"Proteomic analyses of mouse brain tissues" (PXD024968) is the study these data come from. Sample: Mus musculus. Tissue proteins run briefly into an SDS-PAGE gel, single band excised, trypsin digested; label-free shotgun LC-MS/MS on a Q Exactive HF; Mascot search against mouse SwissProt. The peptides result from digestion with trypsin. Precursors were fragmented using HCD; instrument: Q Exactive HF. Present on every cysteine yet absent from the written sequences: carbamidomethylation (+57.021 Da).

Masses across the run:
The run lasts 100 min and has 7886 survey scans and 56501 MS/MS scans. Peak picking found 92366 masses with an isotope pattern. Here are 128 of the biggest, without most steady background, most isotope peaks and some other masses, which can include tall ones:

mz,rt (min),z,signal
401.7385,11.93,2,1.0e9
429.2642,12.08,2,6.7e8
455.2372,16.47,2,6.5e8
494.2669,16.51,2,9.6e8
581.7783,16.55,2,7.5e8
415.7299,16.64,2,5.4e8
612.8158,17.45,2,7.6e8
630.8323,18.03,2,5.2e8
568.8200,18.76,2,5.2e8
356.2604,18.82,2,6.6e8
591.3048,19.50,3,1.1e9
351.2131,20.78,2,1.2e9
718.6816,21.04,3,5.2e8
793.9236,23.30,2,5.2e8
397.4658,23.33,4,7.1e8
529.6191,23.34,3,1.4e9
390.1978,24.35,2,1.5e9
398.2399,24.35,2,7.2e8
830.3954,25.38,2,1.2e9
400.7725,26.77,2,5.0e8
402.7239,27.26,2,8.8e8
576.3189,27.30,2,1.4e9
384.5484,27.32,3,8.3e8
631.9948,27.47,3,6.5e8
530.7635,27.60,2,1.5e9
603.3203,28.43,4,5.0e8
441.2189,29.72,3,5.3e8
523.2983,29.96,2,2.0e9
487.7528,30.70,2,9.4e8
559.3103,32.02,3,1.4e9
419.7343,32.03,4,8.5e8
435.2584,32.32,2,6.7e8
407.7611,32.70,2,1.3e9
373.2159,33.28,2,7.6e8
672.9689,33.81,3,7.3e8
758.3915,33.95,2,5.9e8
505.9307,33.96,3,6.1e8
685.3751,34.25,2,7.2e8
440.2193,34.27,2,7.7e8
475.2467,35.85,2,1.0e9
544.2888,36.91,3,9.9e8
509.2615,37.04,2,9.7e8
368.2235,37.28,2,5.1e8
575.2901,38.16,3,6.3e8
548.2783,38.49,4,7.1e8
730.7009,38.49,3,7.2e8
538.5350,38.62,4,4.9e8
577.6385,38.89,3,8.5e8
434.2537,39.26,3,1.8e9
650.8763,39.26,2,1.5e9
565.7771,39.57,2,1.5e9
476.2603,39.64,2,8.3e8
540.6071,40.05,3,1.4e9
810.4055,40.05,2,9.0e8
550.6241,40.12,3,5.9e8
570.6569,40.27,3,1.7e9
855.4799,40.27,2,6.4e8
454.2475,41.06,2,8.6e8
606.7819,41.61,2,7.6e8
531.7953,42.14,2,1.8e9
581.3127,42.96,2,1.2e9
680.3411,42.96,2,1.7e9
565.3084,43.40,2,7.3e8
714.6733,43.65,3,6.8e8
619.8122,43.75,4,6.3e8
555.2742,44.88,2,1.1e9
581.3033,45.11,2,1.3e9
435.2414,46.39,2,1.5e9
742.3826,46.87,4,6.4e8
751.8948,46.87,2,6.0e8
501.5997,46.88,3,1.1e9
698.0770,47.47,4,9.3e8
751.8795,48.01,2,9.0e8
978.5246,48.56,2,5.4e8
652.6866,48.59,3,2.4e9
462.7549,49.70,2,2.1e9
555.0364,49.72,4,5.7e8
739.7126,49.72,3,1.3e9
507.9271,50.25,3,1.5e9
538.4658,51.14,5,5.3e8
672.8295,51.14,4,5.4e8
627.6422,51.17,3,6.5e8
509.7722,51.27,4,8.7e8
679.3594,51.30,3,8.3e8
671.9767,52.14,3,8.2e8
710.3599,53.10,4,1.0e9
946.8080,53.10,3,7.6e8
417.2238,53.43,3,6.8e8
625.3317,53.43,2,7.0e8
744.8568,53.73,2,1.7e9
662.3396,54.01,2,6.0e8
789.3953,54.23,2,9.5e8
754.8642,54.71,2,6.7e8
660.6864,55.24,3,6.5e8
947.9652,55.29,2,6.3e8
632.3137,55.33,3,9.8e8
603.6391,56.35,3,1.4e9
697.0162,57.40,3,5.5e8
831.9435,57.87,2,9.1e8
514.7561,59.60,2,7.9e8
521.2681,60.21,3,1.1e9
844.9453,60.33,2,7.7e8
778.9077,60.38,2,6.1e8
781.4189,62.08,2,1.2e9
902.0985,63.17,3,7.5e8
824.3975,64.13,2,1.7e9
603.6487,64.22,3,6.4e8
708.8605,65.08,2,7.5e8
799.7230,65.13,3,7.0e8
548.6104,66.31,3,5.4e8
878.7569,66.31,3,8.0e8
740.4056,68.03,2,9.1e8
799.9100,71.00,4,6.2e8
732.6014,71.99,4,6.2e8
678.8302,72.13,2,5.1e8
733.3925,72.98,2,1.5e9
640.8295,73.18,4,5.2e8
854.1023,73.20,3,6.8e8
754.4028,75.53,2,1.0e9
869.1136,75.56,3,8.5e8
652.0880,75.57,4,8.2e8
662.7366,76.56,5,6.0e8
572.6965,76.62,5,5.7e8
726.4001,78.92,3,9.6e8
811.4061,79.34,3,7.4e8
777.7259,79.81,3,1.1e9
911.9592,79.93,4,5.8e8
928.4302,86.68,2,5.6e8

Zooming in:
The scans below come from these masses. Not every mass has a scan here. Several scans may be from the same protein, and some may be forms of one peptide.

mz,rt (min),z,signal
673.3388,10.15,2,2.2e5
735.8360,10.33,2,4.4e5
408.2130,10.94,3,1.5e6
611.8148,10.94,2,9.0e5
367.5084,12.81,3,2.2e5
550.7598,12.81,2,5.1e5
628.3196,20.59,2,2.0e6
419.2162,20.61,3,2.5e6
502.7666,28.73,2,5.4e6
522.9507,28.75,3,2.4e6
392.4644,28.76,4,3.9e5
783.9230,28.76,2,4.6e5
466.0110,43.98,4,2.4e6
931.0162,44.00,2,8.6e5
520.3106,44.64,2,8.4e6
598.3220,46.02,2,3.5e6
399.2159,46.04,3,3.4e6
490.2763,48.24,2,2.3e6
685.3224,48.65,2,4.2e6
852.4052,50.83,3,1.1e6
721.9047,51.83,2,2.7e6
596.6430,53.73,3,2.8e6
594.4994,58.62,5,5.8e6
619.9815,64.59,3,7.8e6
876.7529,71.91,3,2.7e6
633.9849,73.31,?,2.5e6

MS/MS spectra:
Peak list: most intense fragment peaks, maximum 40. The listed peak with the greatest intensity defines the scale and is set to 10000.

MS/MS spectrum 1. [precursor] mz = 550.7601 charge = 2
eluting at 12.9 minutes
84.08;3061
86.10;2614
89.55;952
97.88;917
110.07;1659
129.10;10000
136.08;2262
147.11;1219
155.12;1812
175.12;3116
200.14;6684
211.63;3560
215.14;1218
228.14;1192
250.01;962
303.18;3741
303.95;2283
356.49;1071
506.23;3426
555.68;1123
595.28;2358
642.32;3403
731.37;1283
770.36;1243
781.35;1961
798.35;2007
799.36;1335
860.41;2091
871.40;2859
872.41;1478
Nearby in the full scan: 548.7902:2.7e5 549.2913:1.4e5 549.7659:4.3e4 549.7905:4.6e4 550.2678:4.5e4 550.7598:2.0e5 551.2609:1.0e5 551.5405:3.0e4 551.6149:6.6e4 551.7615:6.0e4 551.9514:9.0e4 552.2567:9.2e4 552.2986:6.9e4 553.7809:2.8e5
Top candidate: YRADYEQR - 0.99
Annotation: [(175.12, "y1"), (303.18, "y2"), (595.28, "y4"), (781.35, "y6"), (506.23, "b4"), (798.35, "b6"), (136.08, "Imm-Y")]

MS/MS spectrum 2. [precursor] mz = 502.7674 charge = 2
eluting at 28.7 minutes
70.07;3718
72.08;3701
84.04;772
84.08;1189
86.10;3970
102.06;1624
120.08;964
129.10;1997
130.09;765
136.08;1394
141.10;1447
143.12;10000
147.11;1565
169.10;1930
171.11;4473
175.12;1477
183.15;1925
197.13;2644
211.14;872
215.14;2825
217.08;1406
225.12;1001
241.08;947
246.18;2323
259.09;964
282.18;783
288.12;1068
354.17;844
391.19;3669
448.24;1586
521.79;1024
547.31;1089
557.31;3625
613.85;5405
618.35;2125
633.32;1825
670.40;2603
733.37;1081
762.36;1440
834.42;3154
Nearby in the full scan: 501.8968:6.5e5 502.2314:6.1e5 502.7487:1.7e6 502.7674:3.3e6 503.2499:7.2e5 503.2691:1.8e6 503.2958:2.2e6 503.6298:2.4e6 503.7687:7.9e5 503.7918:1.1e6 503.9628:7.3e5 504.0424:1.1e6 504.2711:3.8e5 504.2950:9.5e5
Top candidate: AVTDAVSDVK - 0.99
Annotation: [(147.11, "y1"), (246.18, "y2"), (448.24, "y4"), (547.31, "y5"), (618.35, "y6"), (733.37, "y7"), (834.42, "y8"), (171.11, "b2"), (129.10, "y1-H2O"), (130.09, "y1-NH3"), (143.12, "a2"), (288.12, "TDA internal"), (72.08, "Imm-V"), (84.08, "Imm-K-NH3")]

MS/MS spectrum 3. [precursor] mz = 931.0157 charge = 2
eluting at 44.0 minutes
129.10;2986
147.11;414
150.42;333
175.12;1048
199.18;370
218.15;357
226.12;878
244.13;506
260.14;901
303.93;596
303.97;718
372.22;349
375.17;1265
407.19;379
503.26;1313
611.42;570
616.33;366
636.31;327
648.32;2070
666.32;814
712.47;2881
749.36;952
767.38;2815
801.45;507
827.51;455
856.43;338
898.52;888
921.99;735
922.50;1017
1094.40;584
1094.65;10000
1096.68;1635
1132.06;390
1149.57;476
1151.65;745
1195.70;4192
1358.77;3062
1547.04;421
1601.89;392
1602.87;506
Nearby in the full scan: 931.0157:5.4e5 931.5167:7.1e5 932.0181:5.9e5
Top candidate: MKDKYTPVADTPILIR - 0.99
Annotation: [(175.12, "y1"), (611.42, "y5"), (712.47, "y6"), (827.51, "y7"), (898.52, "y8"), (1094.65, "y10"), (1195.70, "y11"), (1358.77, "y12"), (1601.89, "y14"), (801.45, "y14 2+"), (260.14, "b2"), (375.17, "b3"), (503.26, "b4"), (666.32, "b5"), (767.38, "b6"), (1149.57, "b10"), (648.32, "b5-H2O"), (749.36, "b6-H2O"), (922.50, "precursor-NH3 2+"), (244.13, "KD internal"), (372.22, "KDK internal"), (407.19, "DKY internal")]

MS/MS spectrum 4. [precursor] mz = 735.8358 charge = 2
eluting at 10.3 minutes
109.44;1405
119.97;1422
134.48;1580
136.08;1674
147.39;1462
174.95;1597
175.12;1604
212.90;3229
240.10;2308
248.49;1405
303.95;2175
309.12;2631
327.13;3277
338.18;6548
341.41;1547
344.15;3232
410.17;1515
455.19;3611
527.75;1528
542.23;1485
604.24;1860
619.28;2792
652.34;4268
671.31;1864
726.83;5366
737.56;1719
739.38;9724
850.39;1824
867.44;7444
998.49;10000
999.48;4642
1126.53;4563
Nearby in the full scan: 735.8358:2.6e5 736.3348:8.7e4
Top candidate: ESQQMQSGKEYR - 0.99
Annotation: [(175.12, "y1"), (338.18, "y2"), (652.34, "y5"), (739.38, "y6"), (867.44, "y7"), (998.49, "y8"), (1126.53, "y9"), (671.31, "y11 2+"), (604.24, "b5"), (850.39, "y7-NH3"), (619.28, "y10-NH3 2+"), (327.13, "b3-H2O"), (455.19, "b4-H2O"), (726.83, "precursor-H2O 2+"), (344.15, "SQQ internal"), (136.08, "Imm-Y")]

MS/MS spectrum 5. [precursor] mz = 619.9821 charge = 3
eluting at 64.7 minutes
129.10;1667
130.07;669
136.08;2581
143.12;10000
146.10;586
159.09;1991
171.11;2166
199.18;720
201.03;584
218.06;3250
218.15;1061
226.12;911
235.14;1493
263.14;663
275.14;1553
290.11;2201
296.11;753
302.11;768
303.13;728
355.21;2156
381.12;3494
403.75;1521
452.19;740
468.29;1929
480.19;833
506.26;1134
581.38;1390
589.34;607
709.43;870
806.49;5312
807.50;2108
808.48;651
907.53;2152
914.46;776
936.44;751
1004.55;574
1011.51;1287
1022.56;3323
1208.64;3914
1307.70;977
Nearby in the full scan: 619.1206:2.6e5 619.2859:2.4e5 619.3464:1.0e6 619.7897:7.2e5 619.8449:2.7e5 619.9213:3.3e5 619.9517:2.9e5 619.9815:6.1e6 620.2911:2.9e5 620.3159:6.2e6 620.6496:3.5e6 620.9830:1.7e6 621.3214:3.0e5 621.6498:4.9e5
Top candidate: GIGCYVWDTPQILHAK - 0.99
Annotation: [(218.15, "y2"), (355.21, "y3"), (468.29, "y4"), (581.38, "y5"), (709.43, "y6"), (806.49, "y7"), (403.75, "y7 2+"), (907.53, "y8"), (1022.56, "y9"), (1208.64, "y10"), (1307.70, "y11"), (171.11, "b2"), (129.10, "y1-H2O"), (1004.55, "y9-H2O"), (143.12, "a2"), (218.06, "GC internal"), (226.12, "PQ internal"), (235.14, "YV-CO internal"), (263.14, "YV internal"), (302.11, "WD internal"), (381.12, "GCY internal"), (480.19, "GCYV internal"), (589.34, "PQILH internal"), (136.08, "Imm-Y"), (159.09, "Imm-W")]

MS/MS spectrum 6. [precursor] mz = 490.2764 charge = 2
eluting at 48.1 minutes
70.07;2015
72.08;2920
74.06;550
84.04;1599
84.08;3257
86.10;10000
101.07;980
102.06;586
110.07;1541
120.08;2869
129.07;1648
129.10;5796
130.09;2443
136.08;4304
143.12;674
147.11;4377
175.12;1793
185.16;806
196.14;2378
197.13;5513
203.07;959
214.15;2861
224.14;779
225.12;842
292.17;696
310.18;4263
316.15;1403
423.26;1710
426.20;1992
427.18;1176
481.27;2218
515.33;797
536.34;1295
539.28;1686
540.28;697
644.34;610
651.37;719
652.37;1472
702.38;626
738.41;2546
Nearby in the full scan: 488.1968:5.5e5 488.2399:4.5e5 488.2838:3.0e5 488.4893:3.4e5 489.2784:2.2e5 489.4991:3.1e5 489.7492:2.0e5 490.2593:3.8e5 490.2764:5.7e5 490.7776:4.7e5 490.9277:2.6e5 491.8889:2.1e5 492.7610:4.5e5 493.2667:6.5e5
Top candidate: QISDILYK - 0.99
Annotation: [(147.11, "y1"), (310.18, "y2"), (423.26, "y3"), (536.34, "y4"), (651.37, "y5"), (738.41, "y6"), (129.10, "y1-H2O"), (130.09, "y1-NH3"), (292.17, "y2-H2O"), (224.14, "b2-H2O"), (225.12, "b2-NH3"), (426.20, "b4-H2O"), (427.18, "b4-NH3"), (539.28, "b5-H2O"), (652.37, "b6-H2O"), (101.07, "a1"), (214.15, "a2"), (481.27, "precursor-H2O 2+"), (203.07, "SD internal"), (316.15, "ISD internal"), (84.04, "Imm-Q-NH3"), (84.08, "Imm-K-NH3"), (86.10, "Imm-L/I"), (136.08, "Imm-Y")]

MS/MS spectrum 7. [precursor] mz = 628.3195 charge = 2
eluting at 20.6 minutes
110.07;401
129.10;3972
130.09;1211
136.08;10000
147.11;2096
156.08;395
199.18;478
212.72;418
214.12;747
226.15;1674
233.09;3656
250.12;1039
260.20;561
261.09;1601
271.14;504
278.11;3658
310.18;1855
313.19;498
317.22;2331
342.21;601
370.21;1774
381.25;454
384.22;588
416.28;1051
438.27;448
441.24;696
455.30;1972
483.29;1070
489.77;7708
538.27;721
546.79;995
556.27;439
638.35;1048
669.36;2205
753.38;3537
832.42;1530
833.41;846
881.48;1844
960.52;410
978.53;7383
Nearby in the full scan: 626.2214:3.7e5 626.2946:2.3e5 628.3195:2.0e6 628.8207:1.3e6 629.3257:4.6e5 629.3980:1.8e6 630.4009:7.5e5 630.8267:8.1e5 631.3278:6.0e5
Top candidate: YNPKDSQLYK - 0.99
Annotation: [(147.11, "y1"), (310.18, "y2"), (638.35, "y5"), (753.38, "y6"), (881.48, "y7"), (441.24, "y7 2+"), (978.53, "y8"), (489.77, "y8 2+"), (546.79, "y9 2+"), (278.11, "b2"), (129.10, "y1-H2O"), (130.09, "y1-NH3"), (960.52, "y8-H2O"), (538.27, "y9-NH3 2+"), (261.09, "b2-NH3"), (250.12, "a2"), (226.15, "PK internal"), (556.27, "PKDSQ internal"), (669.36, "PKDSQL internal"), (136.08, "Imm-Y")]

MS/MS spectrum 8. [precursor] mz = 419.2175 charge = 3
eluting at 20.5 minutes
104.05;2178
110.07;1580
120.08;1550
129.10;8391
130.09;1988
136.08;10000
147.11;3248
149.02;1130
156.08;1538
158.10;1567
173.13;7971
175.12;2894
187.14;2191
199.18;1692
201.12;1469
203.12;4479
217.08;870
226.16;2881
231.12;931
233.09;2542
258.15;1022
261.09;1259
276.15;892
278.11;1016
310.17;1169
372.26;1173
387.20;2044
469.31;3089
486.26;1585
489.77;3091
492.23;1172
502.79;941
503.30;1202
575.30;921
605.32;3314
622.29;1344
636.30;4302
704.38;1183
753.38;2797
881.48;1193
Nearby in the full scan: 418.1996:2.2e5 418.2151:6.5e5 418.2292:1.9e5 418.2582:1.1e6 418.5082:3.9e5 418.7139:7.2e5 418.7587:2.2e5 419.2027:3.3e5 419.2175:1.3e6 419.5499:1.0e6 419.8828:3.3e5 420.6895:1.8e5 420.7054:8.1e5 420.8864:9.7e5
Same neutral mass as scan 7, in a different charge state and at about the same time. Recurring here: scan 7's b2, y1, y2, y6, y7 and y8 2+.
Top candidate: YNPKDSQLYK - 0.90
Annotation: [(147.11, "y1"), (310.17, "y2"), (753.38, "y6"), (881.48, "y7"), (489.77, "y8 2+"), (278.11, "b2"), (129.10, "y1-H2O"), (130.09, "y1-NH3"), (261.09, "b2-NH3"), (136.08, "Imm-Y")]

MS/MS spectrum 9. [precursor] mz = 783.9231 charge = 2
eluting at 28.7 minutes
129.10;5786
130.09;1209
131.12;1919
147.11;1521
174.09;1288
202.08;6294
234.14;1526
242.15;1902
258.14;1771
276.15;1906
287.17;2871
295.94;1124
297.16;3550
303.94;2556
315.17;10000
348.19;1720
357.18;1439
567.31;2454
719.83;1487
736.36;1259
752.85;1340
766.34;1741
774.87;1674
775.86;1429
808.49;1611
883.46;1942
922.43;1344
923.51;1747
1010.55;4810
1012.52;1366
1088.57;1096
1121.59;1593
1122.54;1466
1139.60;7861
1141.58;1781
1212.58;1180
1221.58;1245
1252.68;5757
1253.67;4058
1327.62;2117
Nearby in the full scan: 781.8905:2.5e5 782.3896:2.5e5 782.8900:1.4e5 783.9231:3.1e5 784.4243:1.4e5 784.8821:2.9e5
Top candidate: NSLIESDLKYKEK - 0.99
Annotation: [(147.11, "y1"), (276.15, "y2"), (567.31, "y4"), (808.49, "y6"), (923.51, "y7"), (1010.55, "y8"), (1139.60, "y9"), (1252.68, "y10"), (202.08, "b2"), (315.17, "b3"), (129.10, "y1-H2O"), (130.09, "y1-NH3"), (258.14, "y2-H2O"), (1121.59, "y9-H2O"), (297.16, "b3-H2O"), (174.09, "a2"), (287.17, "a3")]

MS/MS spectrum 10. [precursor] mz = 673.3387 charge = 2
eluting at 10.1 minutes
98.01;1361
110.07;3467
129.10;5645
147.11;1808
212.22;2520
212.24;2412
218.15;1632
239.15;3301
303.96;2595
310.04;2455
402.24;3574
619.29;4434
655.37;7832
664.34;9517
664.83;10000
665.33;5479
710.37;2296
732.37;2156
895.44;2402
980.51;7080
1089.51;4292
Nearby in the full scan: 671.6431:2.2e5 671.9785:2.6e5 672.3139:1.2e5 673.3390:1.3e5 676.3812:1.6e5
Top candidate: QKGHYIGCPSAK - 0.99
Annotation: [(147.11, "y1"), (218.15, "y2"), (402.24, "y4"), (619.29, "y6"), (732.37, "y7"), (895.44, "y8"), (1089.51, "y10"), (129.10, "y1-H2O"), (239.15, "b2-H2O"), (710.37, "b6-NH3"), (664.34, "precursor-H2O 2+"), (664.83, "precursor-NH3 2+"), (110.07, "Imm-H")]

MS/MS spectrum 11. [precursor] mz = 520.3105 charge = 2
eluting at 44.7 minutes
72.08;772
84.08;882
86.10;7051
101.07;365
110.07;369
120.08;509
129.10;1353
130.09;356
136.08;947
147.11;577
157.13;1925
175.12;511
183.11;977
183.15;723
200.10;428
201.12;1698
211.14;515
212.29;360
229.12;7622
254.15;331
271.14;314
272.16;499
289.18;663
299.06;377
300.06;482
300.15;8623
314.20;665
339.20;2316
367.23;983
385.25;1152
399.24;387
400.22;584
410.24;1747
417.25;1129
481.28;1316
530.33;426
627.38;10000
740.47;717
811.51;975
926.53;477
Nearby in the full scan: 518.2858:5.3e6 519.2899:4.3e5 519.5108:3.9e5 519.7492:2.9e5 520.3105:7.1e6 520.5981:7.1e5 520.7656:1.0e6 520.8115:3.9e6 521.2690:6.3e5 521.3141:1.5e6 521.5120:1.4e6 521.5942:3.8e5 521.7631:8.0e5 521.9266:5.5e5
Top candidate: LDAIPIQAAK - 0.99
Annotation: [(147.11, "y1"), (289.18, "y3"), (417.25, "y4"), (530.33, "y5"), (627.38, "y6"), (314.20, "y6 2+"), (740.47, "y7"), (811.51, "y8"), (926.53, "y9"), (229.12, "b2"), (300.15, "b3"), (129.10, "y1-H2O"), (130.09, "y1-NH3"), (399.24, "y4-H2O"), (400.22, "y4-NH3"), (201.12, "a2"), (272.16, "a3"), (183.15, "IP-CO internal"), (200.10, "QA internal"), (211.14, "IP internal"), (271.14, "QAA internal"), (339.20, "PIQ internal"), (410.24, "PIQA internal"), (481.28, "PIQAA internal"), (84.08, "Imm-K-NH3"), (86.10, "Imm-L/I"), (101.07, "Imm-Q")]

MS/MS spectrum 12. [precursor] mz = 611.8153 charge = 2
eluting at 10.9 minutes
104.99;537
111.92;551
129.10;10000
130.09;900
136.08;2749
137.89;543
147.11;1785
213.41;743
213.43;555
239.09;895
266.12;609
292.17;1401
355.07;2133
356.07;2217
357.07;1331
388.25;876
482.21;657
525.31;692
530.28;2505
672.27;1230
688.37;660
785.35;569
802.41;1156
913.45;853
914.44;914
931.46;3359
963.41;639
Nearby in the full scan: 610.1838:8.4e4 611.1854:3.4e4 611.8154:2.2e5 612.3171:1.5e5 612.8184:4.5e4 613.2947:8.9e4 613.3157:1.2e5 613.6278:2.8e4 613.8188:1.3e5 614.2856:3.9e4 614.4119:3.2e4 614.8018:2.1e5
Top candidate: YKENYHQIK - 0.99
Annotation: [(147.11, "y1"), (388.25, "y3"), (525.31, "y4"), (688.37, "y5"), (802.41, "y6"), (931.46, "y7"), (530.28, "y8 2+"), (292.17, "b2"), (482.21, "b7 2+"), (129.10, "y1-H2O"), (130.09, "y1-NH3"), (913.45, "y7-H2O"), (914.44, "y7-NH3"), (266.12, "HQ internal"), (136.08, "Imm-Y")]

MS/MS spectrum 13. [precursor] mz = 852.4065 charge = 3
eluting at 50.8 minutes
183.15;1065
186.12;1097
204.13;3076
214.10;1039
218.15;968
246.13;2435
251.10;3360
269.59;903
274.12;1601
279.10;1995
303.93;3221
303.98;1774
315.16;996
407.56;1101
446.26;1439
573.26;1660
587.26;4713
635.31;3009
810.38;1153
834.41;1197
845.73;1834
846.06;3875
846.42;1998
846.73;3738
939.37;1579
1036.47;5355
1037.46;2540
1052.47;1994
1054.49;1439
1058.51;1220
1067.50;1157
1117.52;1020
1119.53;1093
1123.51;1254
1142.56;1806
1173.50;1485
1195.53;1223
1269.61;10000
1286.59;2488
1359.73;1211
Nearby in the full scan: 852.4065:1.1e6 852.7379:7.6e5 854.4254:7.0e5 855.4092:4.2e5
Top candidate: DYEDTKANVHIPNDMMNHVLAK - 0.90
Annotation: [(218.15, "y2"), (1058.51, "y9"), (1269.61, "y11"), (635.31, "y11 2+"), (279.10, "b2"), (1036.47, "b9"), (1173.50, "b10"), (587.26, "b10 2+"), (1286.59, "b11"), (251.10, "a2"), (846.73, "precursor-NH3 3+")]

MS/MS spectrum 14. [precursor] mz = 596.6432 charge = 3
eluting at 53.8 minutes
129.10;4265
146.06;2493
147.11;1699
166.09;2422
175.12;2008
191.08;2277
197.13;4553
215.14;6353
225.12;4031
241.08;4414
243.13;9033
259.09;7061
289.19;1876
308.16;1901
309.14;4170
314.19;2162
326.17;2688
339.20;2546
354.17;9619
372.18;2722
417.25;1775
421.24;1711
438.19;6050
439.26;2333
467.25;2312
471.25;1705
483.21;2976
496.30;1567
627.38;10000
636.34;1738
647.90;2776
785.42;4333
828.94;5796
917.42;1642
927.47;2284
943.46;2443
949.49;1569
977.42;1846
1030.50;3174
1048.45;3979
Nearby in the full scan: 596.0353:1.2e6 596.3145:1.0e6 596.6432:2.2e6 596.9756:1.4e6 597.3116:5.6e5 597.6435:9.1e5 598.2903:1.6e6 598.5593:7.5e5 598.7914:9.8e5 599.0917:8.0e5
Against scan 11, this peptide measures about 748.30 Da heavier. Shared peaks include that scan's y1, y3, y4, y6 and y6 2+. Shifted by that mass: scan 11's b2 to 977.42 (b8 here), b3 to 1048.45 (b9 here).
Top candidate: MSCDVRLDAIPIQAAK - 0.99
Annotation: [(147.11, "y1"), (289.19, "y3"), (417.25, "y4"), (627.38, "y6"), (314.19, "y6 2+"), (647.90, "y12 2+"), (785.42, "y14 2+"), (828.94, "y15 2+"), (977.42, "b8"), (1048.45, "b9"), (129.10, "y1-H2O"), (191.08, "a2"), (339.20, "PIQ internal")]

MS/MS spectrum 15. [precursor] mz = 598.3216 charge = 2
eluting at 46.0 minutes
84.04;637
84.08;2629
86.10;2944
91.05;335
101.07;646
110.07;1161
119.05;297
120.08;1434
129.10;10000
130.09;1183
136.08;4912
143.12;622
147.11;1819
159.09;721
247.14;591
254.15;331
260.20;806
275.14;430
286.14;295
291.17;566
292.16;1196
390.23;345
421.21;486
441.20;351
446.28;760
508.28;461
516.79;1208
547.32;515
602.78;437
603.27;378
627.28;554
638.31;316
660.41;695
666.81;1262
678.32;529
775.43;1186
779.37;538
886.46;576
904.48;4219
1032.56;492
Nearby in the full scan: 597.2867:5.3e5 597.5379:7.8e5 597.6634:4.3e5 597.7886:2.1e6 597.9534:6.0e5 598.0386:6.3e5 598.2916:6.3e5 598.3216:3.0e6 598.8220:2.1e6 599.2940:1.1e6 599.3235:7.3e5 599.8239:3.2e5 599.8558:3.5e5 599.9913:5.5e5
Top candidate: YKEDLTWLK - 0.99
Annotation: [(147.11, "y1"), (260.20, "y2"), (446.28, "y3"), (547.32, "y4"), (660.41, "y5"), (775.43, "y6"), (904.48, "y7"), (1032.56, "y8"), (516.79, "y8 2+"), (292.16, "b2"), (421.21, "b3"), (129.10, "y1-H2O"), (130.09, "y1-NH3"), (886.46, "y7-H2O"), (508.28, "y8-NH3 2+"), (275.14, "b2-NH3"), (84.04, "Imm-E-H2O"), (84.08, "Imm-K-NH3"), (86.10, "Imm-L/I"), (136.08, "Imm-Y"), (159.09, "Imm-W")]

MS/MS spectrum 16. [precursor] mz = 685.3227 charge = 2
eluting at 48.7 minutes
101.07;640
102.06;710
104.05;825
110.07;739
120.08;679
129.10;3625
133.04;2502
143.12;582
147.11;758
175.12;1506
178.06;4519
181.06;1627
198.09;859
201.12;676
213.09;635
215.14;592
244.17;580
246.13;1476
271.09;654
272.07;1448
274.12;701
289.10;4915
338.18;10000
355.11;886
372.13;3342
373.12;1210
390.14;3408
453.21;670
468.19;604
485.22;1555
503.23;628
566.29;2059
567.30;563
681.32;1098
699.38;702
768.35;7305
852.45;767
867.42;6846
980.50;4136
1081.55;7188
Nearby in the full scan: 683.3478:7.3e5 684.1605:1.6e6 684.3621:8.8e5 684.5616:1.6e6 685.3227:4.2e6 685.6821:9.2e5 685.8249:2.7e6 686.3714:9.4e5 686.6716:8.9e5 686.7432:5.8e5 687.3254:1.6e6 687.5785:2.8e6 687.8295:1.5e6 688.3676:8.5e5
Top candidate: CQTLVSDIDYR - 0.99
Annotation: [(175.12, "y1"), (338.18, "y2"), (453.21, "y3"), (566.29, "y4"), (681.32, "y5"), (768.35, "y6"), (867.42, "y7"), (980.50, "y8"), (1081.55, "y9"), (289.10, "b2"), (390.14, "b3"), (503.23, "b4"), (271.09, "b2-H2O"), (272.07, "b2-NH3"), (372.13, "b3-H2O"), (373.12, "b3-NH3"), (485.22, "b4-H2O"), (133.04, "a1"), (215.14, "TL internal"), (101.07, "Imm-Q")]

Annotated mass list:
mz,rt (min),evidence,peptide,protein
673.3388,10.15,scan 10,QKGHYIGCPSAK,Neb
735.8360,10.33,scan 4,ESQQMQSGKEYR,Neb
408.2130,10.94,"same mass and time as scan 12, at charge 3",YKENYHQIK,Neb
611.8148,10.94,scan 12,YKENYHQIK,Neb
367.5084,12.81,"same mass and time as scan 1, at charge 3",YRADYEQR,Neb
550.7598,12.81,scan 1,YRADYEQR,Neb
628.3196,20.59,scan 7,YNPKDSQLYK,Neb
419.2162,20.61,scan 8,YNPKDSQLYK,Neb
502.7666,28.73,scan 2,AVTDAVSDVK,Neb
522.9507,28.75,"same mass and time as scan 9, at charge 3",NSLIESDLKYKEK,Neb
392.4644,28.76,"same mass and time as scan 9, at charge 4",NSLIESDLKYKEK,Neb
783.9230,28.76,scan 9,NSLIESDLKYKEK,Neb
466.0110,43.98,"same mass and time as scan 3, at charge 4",MKDKYTPVADTPILIR,Neb
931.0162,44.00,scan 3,MKDKYTPVADTPILIR,Neb
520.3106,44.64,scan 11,LDAIPIQAAK,Neb
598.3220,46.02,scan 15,YKEDLTWLK,Neb
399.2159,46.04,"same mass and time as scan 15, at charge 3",YKEDLTWLK,Neb
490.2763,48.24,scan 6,QISDILYK,Neb
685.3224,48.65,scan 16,CQTLVSDIDYR,Neb
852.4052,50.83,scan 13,DYEDTKANVHIPNDMMNHVLAK,Neb
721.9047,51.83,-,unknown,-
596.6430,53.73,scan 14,MSCDVRLDAIPIQAAK,Neb
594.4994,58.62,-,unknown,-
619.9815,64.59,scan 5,GIGCYVWDTPQILHAK,Neb
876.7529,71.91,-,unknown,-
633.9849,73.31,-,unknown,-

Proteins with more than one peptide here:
- Scans 1, 2, 3, 4, 5, 6, 7, 8, 9, 10, 11, 12, 13, 14, 15 and 16: 15 peptides of Nebulin (Neb, A0A571BF58). These scans cover residues 4497-4508, 4706-4721, 4796-4806, 5260-5281, 5332-5347, 5393-5401, 5962-5977, 6050-6068, 6130-6137, 6229-6236, 6367-6379, 6568-6577 and 6686-6697 of its 7523 residues.